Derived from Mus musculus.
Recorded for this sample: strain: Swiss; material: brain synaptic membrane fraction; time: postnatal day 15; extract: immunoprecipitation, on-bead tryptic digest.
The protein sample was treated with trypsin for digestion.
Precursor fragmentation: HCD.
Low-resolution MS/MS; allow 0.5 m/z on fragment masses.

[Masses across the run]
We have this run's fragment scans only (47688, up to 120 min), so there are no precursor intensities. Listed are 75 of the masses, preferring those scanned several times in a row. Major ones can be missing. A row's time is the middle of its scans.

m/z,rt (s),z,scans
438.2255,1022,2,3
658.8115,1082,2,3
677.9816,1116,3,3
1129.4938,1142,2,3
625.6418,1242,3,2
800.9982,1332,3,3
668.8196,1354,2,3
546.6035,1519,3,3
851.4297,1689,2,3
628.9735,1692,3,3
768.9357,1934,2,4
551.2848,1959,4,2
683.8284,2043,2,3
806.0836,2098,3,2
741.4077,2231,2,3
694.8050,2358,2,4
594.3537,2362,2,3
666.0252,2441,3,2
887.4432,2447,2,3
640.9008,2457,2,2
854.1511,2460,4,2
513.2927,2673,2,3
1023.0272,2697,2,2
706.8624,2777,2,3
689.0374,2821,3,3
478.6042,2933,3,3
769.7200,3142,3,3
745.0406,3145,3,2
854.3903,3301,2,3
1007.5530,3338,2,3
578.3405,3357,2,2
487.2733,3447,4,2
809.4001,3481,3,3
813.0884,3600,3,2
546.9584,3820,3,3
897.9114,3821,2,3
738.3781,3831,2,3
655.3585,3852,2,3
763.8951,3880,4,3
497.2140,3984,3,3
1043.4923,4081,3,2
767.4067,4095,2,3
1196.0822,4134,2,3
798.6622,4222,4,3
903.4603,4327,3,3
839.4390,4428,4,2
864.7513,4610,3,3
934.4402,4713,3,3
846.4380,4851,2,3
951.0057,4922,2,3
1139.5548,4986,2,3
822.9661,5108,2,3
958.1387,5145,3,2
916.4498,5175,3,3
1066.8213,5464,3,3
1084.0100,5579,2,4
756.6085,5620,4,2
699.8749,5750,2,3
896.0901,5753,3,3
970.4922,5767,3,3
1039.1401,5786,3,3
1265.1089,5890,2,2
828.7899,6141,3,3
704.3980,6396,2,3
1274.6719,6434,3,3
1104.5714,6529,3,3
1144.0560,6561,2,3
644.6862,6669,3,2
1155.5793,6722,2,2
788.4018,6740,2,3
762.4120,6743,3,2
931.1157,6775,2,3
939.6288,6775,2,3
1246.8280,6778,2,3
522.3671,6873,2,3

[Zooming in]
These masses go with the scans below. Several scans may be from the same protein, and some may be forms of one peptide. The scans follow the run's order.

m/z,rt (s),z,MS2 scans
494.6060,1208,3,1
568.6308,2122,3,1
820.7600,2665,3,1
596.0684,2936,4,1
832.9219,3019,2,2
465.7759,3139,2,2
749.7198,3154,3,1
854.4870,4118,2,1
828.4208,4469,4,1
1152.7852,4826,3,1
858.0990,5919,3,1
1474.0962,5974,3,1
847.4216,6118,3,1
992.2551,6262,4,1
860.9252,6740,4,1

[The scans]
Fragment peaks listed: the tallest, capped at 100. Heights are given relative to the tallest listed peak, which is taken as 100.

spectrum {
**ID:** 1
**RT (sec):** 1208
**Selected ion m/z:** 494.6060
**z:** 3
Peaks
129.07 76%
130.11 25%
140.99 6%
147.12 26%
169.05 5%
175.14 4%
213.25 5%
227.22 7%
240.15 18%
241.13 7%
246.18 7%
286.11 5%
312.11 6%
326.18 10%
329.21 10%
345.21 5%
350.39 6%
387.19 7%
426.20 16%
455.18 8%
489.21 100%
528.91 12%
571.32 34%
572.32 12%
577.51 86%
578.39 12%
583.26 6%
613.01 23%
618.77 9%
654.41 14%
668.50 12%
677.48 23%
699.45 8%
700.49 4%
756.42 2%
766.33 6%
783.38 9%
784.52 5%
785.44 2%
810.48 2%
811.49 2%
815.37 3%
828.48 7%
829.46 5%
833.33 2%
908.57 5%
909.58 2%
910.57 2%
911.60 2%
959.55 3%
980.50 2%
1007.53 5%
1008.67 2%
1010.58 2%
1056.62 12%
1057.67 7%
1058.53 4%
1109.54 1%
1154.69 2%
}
Annotated peaks:
y1 +K	147.12
y2 +V	246.18
y3 +V	345.21
y5 +PE	571.32
y6 +K	699.45
y6^2+	350.39
y7 +E	828.48
y8 +M	959.55
y9 +P	1056.62
y9^2+	528.91
y10^2+ +P	577.51
y11^2+ +A	613.01
y12^2+ +E	677.48
b3 +KEA	329.21
b4 +P	426.20
b6 +PM	654.41
b7 +E	783.38
b11^2+	618.77
y1-H2O	129.07
y7-H2O	810.48
y7-NH3	811.49
b2-H2O	240.15
b3-NH3	312.11
b7-NH3	766.33
b12^2+ or y12-H2O^2+	668.50
y5 iso1	572.32
y6 iso1	700.49
b7 iso1	784.52
y7 iso1	829.46
y9 iso1	1057.67
Rank 1: KEAPPMEKPEVVK
Estimated probability: 99%
Alternative assignments: none found
From: Small ribosomal subunit protein uS19 (Rps15, P62843)

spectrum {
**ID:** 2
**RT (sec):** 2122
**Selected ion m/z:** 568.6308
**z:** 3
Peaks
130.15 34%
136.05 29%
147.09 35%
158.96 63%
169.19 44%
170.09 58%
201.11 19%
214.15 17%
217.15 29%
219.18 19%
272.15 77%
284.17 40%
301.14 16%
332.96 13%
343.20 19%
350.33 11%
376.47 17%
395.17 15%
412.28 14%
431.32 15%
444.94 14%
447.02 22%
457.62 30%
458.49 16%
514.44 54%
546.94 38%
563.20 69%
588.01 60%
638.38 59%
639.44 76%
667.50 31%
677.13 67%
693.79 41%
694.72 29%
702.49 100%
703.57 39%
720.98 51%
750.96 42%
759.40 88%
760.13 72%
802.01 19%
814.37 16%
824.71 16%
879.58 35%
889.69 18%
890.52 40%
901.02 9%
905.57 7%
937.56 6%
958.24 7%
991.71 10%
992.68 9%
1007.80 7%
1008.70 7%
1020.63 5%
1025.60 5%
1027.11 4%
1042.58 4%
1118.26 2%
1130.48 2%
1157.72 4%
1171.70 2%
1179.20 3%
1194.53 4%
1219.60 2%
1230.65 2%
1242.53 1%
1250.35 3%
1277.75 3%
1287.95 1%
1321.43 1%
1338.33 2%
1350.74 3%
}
Annotated peaks:
y5^2+	332.96
y6^2+ +S	376.47
y7^2+ +Y	457.62
y8^2+ +I	514.44
y8^3+	343.20
y9^2+ +F	588.01
y10^2+ +T	638.38
y11^2+ +Q	702.49
y12^2+ +N	759.40
b2 +WN	301.14
b5 +QTF	677.13
y9-NH3	1157.72
b3-NH3	412.28
y4^2+ or b2-NH3	284.17
imm(Y)	136.05
imm(W)	158.96
Rank 1: WNQTFIYSPVHRR
Estimated probability: 99%
Alternative assignments: none found
From: Regulating synaptic membrane exocytosis protein 2 (Rims2, Q9EQZ7)

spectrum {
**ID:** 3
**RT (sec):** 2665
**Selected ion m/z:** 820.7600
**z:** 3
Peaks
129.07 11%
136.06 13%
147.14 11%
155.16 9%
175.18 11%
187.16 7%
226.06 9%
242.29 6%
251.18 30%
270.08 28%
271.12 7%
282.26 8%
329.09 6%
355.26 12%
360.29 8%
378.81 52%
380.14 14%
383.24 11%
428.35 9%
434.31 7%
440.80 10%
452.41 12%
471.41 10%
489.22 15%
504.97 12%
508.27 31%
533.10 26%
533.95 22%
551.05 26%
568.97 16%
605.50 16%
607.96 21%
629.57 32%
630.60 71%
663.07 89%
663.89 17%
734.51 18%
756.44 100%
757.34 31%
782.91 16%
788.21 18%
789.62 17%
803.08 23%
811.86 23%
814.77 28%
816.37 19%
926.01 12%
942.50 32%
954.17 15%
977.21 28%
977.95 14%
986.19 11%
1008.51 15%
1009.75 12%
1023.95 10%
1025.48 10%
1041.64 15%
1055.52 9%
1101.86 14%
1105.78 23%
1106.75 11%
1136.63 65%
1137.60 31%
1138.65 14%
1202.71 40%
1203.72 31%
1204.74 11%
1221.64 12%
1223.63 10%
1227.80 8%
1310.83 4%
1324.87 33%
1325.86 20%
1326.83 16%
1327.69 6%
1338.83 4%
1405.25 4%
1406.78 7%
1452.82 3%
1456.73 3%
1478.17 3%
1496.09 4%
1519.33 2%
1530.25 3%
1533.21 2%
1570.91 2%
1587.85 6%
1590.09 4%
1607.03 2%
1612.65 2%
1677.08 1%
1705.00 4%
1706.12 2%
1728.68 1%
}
Annotated peaks:
y1 +R	175.18
y3 +KG	360.29
y4 +E	489.22
y7 +PAV	756.44
y7^2+	378.81
y8^2+ +V	428.35
y9 +S	942.50
y10 +L	1055.52
y12 +GD	1227.80
y13 +P	1324.87
y13^2+	663.07
y15 +GA	1452.82
y19^2+	977.21
y21^2+ +EQ	1105.78
b2 +LH	251.18
b3 +E	380.14
b4 +Q	508.27
b7^2+ +PQF	440.80
b8 +Q	1008.51
b8^2+	504.97
b10 +GA	1136.63
b10^2+	568.97
b16	1705.00
b15-H2O	1587.85
y12-H2O^2+ or b5	605.50
prec-H2O^3+	814.77
y7 iso1	757.34
b10 iso1	1137.60
y13 iso1	1325.86
b16 iso1	1706.12
Rank 1: LHEQPQFQGAPGDLSVPAVEKGR
Estimated probability: 99%
Alternative assignments: none found
From: Regulating synaptic membrane exocytosis protein 2 (Rims2, Q9EQZ7)

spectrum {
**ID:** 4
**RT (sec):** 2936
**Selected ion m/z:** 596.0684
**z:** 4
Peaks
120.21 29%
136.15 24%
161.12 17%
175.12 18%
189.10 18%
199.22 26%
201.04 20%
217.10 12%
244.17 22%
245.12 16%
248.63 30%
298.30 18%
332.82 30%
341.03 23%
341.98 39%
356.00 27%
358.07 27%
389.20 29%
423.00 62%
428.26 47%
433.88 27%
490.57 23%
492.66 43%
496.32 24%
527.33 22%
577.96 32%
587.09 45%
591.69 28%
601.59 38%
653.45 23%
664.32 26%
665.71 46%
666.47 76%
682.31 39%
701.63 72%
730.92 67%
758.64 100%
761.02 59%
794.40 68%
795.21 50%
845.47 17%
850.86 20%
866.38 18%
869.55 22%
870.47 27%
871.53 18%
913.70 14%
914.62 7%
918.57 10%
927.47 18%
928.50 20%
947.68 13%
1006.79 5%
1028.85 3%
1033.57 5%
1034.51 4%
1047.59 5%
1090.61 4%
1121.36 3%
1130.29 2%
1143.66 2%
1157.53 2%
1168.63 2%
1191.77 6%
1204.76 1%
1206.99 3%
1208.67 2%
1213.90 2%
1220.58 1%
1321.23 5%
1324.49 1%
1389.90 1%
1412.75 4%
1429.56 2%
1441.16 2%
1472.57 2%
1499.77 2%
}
Annotated peaks:
y1 +R	175.12
y3^2+ +LL	201.04
y7^2+	423.00
y11^2+	665.71
y12^2+ +A	701.63
y13^2+ +N	758.64
y14^2+ +A	794.40
y15^2+ +L	850.86
b4	496.32
b4^2+	248.63
b5^2+ +V	298.30
b6 +S	682.31
b6^2+	341.98
b8 +LA	866.38
b8^2+	433.88
b17^2+	947.68
b19^2+ +SL	1047.59
b6-H2O	664.32
b10-H2O	1033.57
y10^2+ or y5	601.59
prec-H2O^4+	591.69
Rank 1: RHSDVSLANAELEDSRISLLR
Estimated probability: 99%
Alternative assignments: none found
From: Regulating synaptic membrane exocytosis protein 2 (Rims2, Q9EQZ7)

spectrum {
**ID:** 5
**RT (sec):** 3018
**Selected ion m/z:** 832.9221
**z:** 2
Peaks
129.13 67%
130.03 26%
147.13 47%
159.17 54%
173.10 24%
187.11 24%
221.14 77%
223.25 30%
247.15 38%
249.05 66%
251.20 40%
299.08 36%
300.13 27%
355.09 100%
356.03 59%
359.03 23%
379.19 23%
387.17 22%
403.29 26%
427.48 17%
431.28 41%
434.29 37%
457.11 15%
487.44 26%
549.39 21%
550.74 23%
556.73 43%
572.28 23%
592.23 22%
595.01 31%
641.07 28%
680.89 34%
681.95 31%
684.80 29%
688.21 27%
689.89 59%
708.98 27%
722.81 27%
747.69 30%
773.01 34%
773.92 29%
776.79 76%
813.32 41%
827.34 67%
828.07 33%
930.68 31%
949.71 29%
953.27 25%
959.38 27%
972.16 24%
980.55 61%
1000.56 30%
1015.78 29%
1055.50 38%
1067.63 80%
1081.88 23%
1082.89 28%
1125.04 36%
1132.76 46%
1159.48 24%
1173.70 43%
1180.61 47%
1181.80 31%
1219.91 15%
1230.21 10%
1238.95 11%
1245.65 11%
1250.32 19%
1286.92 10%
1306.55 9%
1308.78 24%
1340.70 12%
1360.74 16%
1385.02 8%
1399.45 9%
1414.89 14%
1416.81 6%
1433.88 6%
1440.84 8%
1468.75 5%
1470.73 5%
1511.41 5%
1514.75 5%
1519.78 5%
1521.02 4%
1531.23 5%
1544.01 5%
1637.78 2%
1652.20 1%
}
Annotated peaks:
y1 +K	147.13
y3 +LV	359.03
y14^2+	747.69
b5	457.11
b6 +D	572.28
b13	1306.55
y1-H2O	129.13
Rank 1: GNALTDHTSANHSLVK
Estimated probability: 65%
Alternative assignments: none found
From: Voltage-gated delayed rectifier potassium channel KCNH1 (Kcnh1, Q60603), if the peptide is right

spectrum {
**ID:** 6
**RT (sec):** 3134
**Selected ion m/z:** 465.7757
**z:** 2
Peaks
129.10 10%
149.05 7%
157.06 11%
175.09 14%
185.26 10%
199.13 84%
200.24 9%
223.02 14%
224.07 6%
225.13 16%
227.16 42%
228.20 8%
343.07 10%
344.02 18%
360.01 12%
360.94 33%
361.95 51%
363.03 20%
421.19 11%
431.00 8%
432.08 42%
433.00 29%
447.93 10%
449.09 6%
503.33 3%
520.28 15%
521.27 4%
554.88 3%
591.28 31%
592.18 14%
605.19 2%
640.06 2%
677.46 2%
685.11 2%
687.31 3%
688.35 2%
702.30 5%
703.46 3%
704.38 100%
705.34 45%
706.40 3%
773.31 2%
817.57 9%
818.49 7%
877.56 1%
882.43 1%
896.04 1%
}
Annotated peaks:
y1 +R	175.09
y3 +MD	421.19
y4 +V	520.28
y5 +A	591.28
y6 +L	704.38
y7 +I	817.57
b2 +II	227.16
y1-H2O	157.06
y4-NH3	503.33
y6-NH3	687.31
a2	199.13
y4 iso1	521.27
y5 iso1	592.18
y6-NH3 iso1	688.35
y6 iso1	705.34
Rank 1: IILAVMDR
Estimated probability: 99%
Alternative assignments: none found
From: Regulating synaptic membrane exocytosis protein 2 (Rims2, Q9EQZ7)

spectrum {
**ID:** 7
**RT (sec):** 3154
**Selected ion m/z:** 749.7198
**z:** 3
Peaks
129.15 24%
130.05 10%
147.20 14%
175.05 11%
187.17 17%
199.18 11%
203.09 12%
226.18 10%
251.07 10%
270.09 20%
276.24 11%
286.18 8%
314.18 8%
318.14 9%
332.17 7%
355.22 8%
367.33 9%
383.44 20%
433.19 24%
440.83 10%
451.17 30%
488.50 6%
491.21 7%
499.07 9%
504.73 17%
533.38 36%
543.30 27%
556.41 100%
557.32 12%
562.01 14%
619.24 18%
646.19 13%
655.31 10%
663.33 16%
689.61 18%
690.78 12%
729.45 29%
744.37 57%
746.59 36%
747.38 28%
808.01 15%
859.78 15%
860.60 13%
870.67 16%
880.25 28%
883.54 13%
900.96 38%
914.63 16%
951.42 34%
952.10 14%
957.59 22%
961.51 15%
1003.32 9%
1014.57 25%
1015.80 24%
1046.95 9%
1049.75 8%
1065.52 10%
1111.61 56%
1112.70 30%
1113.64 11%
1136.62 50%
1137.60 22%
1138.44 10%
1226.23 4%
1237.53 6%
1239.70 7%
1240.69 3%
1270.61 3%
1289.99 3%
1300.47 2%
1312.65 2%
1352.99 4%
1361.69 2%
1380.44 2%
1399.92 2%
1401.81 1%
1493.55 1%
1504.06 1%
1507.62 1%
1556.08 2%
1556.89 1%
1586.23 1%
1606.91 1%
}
Against scan 3, the neutral mass is about 213.12 Da lighter. Recurring here: that scan's b2, b7^2+, b8^2+ and b10. Shifted by that mass: scan 3's y3 to 147.20 (y1 here), y4 to 276.24 (y2 here), y7 to 543.30 (y5 here), y9 to 729.45 (y7 here), y12 to 1014.57 (y10 here).
Annotated peaks:
y1 +K	147.20
y2 +E	276.24
y5 +PAV	543.30
y7 +SV	729.45
y9 +DL	957.59
y10 +G	1014.57
y11 +P	1111.61
y11^2+	556.41
y13 +GA	1239.70
y17^2+	870.67
b2 +LH	251.07
b6^2+	367.33
b7^2+ +F	440.83
b8^2+ +Q	504.73
b9 +G	1065.52
b9^2+	533.38
b10 +A	1136.62
b12^2+ +PG	646.19
b17^2+	900.96
y1-H2O	129.15
b4-NH3	491.21
y11 iso1	1112.70
b10 iso1	1137.60
y13 iso1	1240.69
Rank 1: LHEQPQFQGAPGDLSVPAVEK
Estimated probability: 99%
Alternative assignments: none found
From: Regulating synaptic membrane exocytosis protein 2 (Rims2, Q9EQZ7)

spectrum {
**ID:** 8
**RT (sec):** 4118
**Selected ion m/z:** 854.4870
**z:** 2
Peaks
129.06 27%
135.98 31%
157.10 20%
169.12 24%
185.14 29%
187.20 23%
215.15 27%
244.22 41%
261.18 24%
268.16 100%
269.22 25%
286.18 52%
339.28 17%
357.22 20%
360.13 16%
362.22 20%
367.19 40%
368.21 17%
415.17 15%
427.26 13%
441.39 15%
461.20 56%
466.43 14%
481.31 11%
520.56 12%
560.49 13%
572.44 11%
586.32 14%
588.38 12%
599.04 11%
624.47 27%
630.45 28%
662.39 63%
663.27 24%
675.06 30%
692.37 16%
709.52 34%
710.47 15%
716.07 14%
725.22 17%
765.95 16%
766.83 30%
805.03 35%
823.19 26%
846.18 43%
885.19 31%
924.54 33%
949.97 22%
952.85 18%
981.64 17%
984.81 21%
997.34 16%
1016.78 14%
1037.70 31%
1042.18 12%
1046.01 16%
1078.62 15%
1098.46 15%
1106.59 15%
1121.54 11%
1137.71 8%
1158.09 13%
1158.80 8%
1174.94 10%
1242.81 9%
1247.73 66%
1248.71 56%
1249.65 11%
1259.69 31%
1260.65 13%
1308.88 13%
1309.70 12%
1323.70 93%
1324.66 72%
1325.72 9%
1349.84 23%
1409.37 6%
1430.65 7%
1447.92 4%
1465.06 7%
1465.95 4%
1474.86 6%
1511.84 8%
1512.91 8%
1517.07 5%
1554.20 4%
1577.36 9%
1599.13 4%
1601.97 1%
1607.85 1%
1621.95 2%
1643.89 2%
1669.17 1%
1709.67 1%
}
Annotated peaks:
y2 +PK	244.22
y3 +L	357.22
y7	709.52
y9 +SQ	924.54
y10 +L	1037.70
y12 +PL	1247.73
y12^2+	624.47
y13^2+ +T	675.06
y14 +Y	1511.84
y15^2+ +P	805.03
b3 +VPY	360.13
b4 +T	461.20
b14	1465.06
y1-H2O	129.06
y3-H2O	339.28
y4-NH3	441.39
y7-NH3	692.37
b9-H2O	981.64
b10-H2O	1078.62
b14-NH3	1447.92
a2	169.12
imm(Y)	135.98
y7 iso1	710.47
y12 iso1	1248.71
b14 iso1	1465.95
y14 iso1	1512.91
Rank 1: VPYTPLLSQPGPTLPK
Estimated probability: 99%
Alternative assignments: none found
From: Netrin receptor DCC (Dcc, P70211)

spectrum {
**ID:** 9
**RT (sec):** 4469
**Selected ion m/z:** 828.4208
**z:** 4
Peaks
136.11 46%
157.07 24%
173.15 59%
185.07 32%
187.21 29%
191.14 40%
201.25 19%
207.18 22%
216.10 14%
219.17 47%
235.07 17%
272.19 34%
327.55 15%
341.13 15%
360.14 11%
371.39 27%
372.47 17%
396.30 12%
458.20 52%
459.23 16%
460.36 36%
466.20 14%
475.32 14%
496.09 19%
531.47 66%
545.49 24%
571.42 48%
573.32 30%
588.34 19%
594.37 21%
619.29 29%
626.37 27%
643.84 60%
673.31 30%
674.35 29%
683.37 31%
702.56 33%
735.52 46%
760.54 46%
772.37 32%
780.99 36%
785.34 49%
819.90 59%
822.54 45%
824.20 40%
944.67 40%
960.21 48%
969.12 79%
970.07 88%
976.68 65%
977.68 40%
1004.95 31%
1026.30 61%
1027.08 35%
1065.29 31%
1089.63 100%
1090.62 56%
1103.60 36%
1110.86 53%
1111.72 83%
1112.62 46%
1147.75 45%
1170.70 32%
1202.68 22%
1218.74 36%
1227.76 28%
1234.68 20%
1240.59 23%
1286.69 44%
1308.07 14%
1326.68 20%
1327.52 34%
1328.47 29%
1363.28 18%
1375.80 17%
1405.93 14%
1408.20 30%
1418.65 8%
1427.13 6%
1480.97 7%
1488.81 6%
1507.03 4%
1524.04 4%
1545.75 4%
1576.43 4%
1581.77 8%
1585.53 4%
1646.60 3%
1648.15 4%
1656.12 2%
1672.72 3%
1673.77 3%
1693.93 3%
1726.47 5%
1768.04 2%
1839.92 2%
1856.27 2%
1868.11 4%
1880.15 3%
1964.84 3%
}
Annotated peaks:
y2 +PR	272.19
y3 +V	371.39
y4 +S	458.20
y5 +L	571.42
y9	944.67
y13	1405.93
y14 +T	1507.03
y15^2+ +H	822.54
y17 +PV	1839.92
y18^2+ +P	969.12
y21^2+ +PST	1111.72
y29^3+	1026.30
b2 +SF	235.07
b9	976.68
b10 +L	1089.63
b10^2+	545.49
b15^2+	785.34
b21^2+	1110.86
b23^2+ +FS	1227.76
b27^2+	1427.13
y1-H2O	157.07
y14-H2O	1488.81
a2	207.18
b27-H2O^2+ or b27-NH3^2+	1418.65
prec-H2O^4+	824.20
y4 iso1	459.23
b9 iso1	977.68
b10 iso1	1090.62
Rank 1: SFFVGHGPFLPSTPPVHTEANFSANTLSVPR
Estimated probability: 99%
Alternative assignments: none found
From: Kinase suppressor of Ras 2 (Ksr2, Q3UVC0)

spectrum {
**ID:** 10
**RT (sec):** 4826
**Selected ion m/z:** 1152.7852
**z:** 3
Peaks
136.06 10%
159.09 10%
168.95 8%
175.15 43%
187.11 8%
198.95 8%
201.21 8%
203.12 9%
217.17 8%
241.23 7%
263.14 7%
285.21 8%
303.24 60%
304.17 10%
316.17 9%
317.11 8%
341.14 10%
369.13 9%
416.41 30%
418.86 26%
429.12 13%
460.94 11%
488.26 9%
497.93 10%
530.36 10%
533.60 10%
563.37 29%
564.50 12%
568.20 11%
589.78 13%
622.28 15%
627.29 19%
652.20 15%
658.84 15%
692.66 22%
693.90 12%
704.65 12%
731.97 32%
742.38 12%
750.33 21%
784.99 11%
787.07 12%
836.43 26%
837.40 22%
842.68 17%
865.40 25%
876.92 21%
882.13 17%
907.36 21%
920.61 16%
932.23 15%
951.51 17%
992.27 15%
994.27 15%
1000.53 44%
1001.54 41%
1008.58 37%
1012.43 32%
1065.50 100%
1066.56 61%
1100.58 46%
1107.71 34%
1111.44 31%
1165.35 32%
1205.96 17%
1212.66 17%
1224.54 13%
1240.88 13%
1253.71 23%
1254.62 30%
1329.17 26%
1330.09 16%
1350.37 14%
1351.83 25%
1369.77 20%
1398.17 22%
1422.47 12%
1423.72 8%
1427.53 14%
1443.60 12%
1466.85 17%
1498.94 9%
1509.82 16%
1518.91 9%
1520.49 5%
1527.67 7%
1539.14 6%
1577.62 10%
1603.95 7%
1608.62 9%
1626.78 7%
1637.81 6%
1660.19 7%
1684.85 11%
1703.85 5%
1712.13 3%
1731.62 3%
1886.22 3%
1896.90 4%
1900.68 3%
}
Annotated peaks:
y1 +R	175.15
y2 +Q	303.24
y3 +L	416.41
y4 +F	563.37
y7 +GSE	836.43
y7^2+	418.86
y8 +D	951.51
y10 +GG	1065.50
y10^2+	533.60
y11 +M(ox)	1212.66
y32^2+	1684.85
b2 +SD	203.12
b7	750.33
b8 +D	865.40
b9 +F	1012.43
b10 +V	1111.44
b15	1626.78
b24^2+	1224.54
b30^2+	1520.49
y2-H2O	285.21
b5-H2O	488.26
b13-H2O	1422.47
b15-H2O	1608.62
y9 or y20^2+	1008.58
y4 iso1	564.50
y10 iso1	1066.56
Rank 1: SDDTSDEDFVEEAGEEDGGSDGM(ox)GGDGSEFLQR isolated at M+1
Estimated probability: 90%
Alternative assignments: none found
From: Protein HEXIM1 (Hexim1, Q8R409)

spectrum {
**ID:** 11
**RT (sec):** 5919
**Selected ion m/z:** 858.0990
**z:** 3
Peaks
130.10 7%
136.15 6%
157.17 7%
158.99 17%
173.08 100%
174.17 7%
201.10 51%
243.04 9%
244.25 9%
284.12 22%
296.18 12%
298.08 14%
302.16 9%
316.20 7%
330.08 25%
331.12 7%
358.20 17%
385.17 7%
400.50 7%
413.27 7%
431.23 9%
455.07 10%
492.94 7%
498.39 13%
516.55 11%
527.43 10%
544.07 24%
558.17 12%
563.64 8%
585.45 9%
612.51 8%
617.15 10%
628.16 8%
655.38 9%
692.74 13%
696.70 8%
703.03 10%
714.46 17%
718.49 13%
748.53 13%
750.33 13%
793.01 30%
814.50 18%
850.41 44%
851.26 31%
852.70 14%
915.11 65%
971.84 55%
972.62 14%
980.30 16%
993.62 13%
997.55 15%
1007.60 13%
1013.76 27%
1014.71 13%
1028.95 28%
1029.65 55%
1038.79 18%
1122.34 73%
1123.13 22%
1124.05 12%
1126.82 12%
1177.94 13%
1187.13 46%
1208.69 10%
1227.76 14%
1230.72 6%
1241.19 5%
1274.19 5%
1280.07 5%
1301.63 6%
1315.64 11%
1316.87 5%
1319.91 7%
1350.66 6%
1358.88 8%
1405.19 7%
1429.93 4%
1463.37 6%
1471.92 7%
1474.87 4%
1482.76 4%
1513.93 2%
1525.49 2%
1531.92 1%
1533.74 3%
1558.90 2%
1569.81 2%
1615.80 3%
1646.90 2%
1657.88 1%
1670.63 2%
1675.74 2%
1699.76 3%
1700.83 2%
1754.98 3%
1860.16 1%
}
Annotated peaks:
y3 +PRK	400.50
y5 +AN	585.45
y6 +E	714.46
y9 +SIV	1013.76
y11 +TI	1227.76
y13 +DE	1471.92
y14^2+ +L	793.01
y15 +D	1699.76
y15^2+	850.41
y16^2+ +E	915.11
y17^2+ +L	971.84
y18^2+ +D	1028.95
y19^2+ +W	1122.34
y19^3+	748.53
b2 +SI	201.10
b3 +E	330.08
b5^2+ +WD	316.20
b14	1646.90
y1-NH3	130.10
a2	173.08
a3	302.16
b4-H2O or y9-H2O^2+	498.39
y10 or b20-H2O^2+	1126.82
imm(W)	158.99
y9 iso1	1014.71
y15 iso1	1700.83
Rank 1: SIEWDLEDLDETISIVEANPRK
Estimated probability: 99%
Alternative assignments: none found
From: Syntaxin-6 (Stx6, Q9JKK1)

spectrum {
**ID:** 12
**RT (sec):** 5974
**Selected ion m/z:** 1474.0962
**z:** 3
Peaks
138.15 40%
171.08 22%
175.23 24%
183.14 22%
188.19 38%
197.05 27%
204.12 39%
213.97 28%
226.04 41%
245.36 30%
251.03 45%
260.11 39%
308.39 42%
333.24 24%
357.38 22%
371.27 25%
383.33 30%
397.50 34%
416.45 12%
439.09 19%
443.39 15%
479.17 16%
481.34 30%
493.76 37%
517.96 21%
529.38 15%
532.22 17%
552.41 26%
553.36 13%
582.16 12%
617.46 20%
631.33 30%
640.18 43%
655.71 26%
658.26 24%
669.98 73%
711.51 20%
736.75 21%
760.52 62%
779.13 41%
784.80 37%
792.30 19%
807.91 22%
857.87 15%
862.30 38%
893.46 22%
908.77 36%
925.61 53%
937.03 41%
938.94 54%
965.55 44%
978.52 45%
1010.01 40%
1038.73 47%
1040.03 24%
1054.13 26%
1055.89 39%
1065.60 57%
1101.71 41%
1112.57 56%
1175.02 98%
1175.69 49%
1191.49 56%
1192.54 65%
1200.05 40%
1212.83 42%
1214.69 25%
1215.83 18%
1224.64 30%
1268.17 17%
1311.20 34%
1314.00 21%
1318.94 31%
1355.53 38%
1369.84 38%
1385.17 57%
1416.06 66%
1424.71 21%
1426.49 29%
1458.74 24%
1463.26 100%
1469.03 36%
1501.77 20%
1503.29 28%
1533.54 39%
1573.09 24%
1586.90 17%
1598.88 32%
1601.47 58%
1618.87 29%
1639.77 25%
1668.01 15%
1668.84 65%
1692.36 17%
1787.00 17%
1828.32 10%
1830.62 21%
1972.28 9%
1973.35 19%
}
Annotated peaks:
y2 +LK	260.11
y4 +GV	416.45
y5 +I	529.38
y8 +SGS	760.52
y11 +ELV	1101.71
y12 +L	1214.69
y14^2+ +EQ	736.75
y15 +D	1586.90
y16^2+ +Q	857.87
b3 +ELQ	371.27
b8	893.46
b14	1668.01
b20^2+	1175.02
b21^2+ +V	1224.64
b31^2+	1830.62
y23-H2O^2+	1268.17
a14	1639.77
y12 iso1	1215.83
Rank 1: ELQLANSHFIEEQQAQQQLIVEQQDEQLELVSGSIGVLK isolated at M+1
Estimated probability: 90%
Alternative assignments: none found
From: Syntaxin-6 (Stx6, Q9JKK1)

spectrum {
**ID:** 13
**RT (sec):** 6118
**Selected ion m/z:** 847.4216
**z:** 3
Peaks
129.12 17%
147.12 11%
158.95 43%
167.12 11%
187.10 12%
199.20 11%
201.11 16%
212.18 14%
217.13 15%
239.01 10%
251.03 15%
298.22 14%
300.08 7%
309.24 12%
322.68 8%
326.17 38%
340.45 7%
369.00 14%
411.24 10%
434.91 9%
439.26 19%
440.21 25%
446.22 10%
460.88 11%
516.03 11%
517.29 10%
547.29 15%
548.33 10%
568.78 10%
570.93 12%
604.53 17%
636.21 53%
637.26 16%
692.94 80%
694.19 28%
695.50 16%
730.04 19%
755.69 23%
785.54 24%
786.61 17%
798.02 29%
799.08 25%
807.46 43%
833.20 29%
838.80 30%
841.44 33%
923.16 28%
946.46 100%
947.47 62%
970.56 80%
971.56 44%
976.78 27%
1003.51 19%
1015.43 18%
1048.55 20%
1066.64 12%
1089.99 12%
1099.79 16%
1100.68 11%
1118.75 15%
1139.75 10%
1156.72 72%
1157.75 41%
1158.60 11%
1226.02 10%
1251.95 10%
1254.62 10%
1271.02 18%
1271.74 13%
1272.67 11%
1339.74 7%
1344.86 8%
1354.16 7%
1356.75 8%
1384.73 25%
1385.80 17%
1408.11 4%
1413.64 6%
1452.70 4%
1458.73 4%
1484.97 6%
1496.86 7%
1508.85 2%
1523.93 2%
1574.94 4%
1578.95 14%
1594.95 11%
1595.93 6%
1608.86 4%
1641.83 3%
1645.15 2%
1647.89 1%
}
Annotated peaks:
y1 +K	147.12
y5	547.29
y7 +LF	807.46
y8 +Y	970.56
y9 +W	1156.72
y13	1594.95
y13^2+	798.02
y18^2+	1099.79
b8	946.46
b11 +PNN	1271.74
b11^2+	636.21
b12 +L	1384.73
b3-NH3	326.17
b11-NH3	1254.62
a1 or y1-H2O	129.12
y4 or a4	446.22
prec-H2O^3+	841.44
imm(W)	158.95
b8 iso1	947.47
y8 iso1	971.56
y9 iso1	1157.75
b11 iso1	1272.67
b12 iso1	1385.80
y13 iso1	1595.93
Rank 1: RGEMETLEPNNLWYLFTGLEK
Estimated probability: 99%
Alternative assignments: none found
From: Netrin receptor DCC (Dcc, P70211)

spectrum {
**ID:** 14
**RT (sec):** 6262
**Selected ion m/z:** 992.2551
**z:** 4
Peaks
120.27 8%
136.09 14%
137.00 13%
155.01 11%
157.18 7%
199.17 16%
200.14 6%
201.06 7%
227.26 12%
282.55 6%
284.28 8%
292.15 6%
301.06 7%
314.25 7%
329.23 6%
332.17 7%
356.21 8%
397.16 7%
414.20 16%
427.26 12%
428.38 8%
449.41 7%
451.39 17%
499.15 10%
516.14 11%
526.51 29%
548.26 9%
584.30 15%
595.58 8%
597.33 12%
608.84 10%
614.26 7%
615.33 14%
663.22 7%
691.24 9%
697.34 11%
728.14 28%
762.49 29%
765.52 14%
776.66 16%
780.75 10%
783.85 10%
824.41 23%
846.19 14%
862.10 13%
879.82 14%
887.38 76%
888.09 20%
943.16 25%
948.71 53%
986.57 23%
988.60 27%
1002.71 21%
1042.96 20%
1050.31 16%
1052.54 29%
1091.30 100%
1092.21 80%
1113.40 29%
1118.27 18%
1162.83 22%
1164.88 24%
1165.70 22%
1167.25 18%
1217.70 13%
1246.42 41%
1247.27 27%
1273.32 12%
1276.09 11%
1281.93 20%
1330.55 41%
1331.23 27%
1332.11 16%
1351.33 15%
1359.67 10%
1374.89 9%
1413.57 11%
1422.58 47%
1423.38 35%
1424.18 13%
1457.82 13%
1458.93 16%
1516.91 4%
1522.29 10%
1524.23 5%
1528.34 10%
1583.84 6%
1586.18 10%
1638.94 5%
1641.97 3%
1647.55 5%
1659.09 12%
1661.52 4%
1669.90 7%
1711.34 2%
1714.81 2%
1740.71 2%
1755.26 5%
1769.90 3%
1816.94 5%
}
Annotated peaks:
y3 +HLK	397.16
y17^2+	1042.96
y18^2+ +P	1091.30
y19^2+ +F	1164.88
y20^2+ +Y	1246.42
y21^2+ +A	1281.93
y22^2+ +P	1330.55
y22^3+	887.38
y24^2+ +PS	1422.58
y24^3+	948.71
b2 +IL	227.26
b3 +E	356.21
b4 +A	427.26
b6^2+ +VG	292.15
b8 +LQ	824.41
b10 +DI	1052.54
b16	1638.94
a2 or y3^2+	199.17
y25^2+ or b15-H2O	1457.82
imm(F)	120.27
imm(Y)	136.09
Rank 1: ILEAVGLQDIAPSPAYFPNFEDSTLFGREYIDHLK
Estimated probability: 90%
Alternative assignments: none found
From: SURP and G-patch domain-containing protein 2 (Sugp2, Q8CH09)

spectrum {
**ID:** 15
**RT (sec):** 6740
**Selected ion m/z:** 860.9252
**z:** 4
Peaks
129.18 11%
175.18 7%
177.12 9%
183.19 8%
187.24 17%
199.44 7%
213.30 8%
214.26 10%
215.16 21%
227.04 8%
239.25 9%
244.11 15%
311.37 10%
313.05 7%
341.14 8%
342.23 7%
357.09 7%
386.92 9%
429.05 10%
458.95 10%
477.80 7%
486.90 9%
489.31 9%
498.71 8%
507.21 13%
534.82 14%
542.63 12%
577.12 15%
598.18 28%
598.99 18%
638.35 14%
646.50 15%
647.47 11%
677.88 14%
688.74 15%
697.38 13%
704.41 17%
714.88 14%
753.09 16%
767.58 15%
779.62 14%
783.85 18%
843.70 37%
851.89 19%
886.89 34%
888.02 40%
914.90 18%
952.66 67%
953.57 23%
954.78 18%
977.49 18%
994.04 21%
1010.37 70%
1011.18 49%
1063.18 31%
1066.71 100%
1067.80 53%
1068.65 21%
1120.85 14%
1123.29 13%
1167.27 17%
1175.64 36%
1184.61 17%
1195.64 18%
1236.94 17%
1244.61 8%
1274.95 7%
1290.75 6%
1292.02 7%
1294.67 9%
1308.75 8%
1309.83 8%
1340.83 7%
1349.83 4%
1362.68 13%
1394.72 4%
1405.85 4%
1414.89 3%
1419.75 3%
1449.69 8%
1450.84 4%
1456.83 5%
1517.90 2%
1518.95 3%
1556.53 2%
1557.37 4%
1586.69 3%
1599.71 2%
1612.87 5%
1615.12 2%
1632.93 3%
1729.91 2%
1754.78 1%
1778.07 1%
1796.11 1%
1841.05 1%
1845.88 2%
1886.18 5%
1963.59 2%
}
Annotated peaks:
y1 +R	175.18
y9^2+	577.12
y13^2+	843.70
y14^2+ +S	886.89
y16^2+ +DM	1010.37
y17^2+ +L	1066.71
y18^2+ +L	1123.29
y20^2+ +DQ	1244.61
b10	1195.64
b11 +L	1308.75
y15-H2O	1886.18
y22-H2O^2+	1349.83
b11-H2O	1290.75
b13-H2O	1518.95
b8 or y15^2+	952.66
Rank 1: FTYRGVDLDQLLDMSYEQLMQLYSARQR isolated at M+1
Estimated probability: 99%
Alternative assignments: none found
From: Small ribosomal subunit protein uS19 (Rps15, P62843)

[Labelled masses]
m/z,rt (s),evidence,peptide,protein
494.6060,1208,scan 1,KEAPPMEKPEVVK,Rps15
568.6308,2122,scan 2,WNQTFIYSPVHRR,Rims2
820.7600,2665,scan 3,LHEQPQFQGAPGDLSVPAVEKGR,Rims2
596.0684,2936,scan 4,RHSDVSLANAELEDSRISLLR,Rims2
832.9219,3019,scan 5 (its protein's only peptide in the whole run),GNALTDHTSANHSLVK (uncertain),"Kcnh1, if the peptide is right (rests on one peptide)"
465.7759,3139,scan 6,IILAVMDR,Rims2
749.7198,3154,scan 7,LHEQPQFQGAPGDLSVPAVEK,Rims2
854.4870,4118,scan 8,VPYTPLLSQPGPTLPK,Dcc
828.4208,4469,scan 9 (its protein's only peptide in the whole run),SFFVGHGPFLPSTPPVHTEANFSANTLSVPR,Ksr2 (rests on one peptide)
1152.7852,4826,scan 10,SDDTSDEDFVEEAGEEDGGSDGM(ox)GGDGSEFLQR isolated at M+1,Hexim1
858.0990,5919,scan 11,SIEWDLEDLDETISIVEANPRK,Stx6
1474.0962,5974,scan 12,ELQLANSHFIEEQQAQQQLIVEQQDEQLELVSGSIGVLK isolated at M+1,Stx6
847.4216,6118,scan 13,RGEMETLEPNNLWYLFTGLEK,Dcc
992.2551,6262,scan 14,ILEAVGLQDIAPSPAYFPNFEDSTLFGREYIDHLK,Sugp2
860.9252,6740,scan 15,FTYRGVDLDQLLDMSYEQLMQLYSARQR isolated at M+1,Rps15

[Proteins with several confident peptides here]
- Scans 1 and 15: 2 peptides of Small ribosomal subunit protein uS19 (Rps15, P62843). These scans cover residues 15-42 and 65-77 of its 145 residues.
- Scans 2, 3, 4, 6 and 7: 5 peptides of Regulating synaptic membrane exocytosis protein 2 (Rims2, Q9EQZ7). These scans cover residues 39-46, 223-245, 407-427 and 881-893 of its 1530 residues.
- Scans 8 and 13: 2 peptides of Netrin receptor DCC (Dcc, P70211). These scans cover residues 668-688 and 1361-1376 of its 1447 residues.
- Scans 11 and 12: 2 peptides of Syntaxin-6 (Stx6, Q9JKK1). These scans cover residues 56-77 and 146-184 of its 255 residues.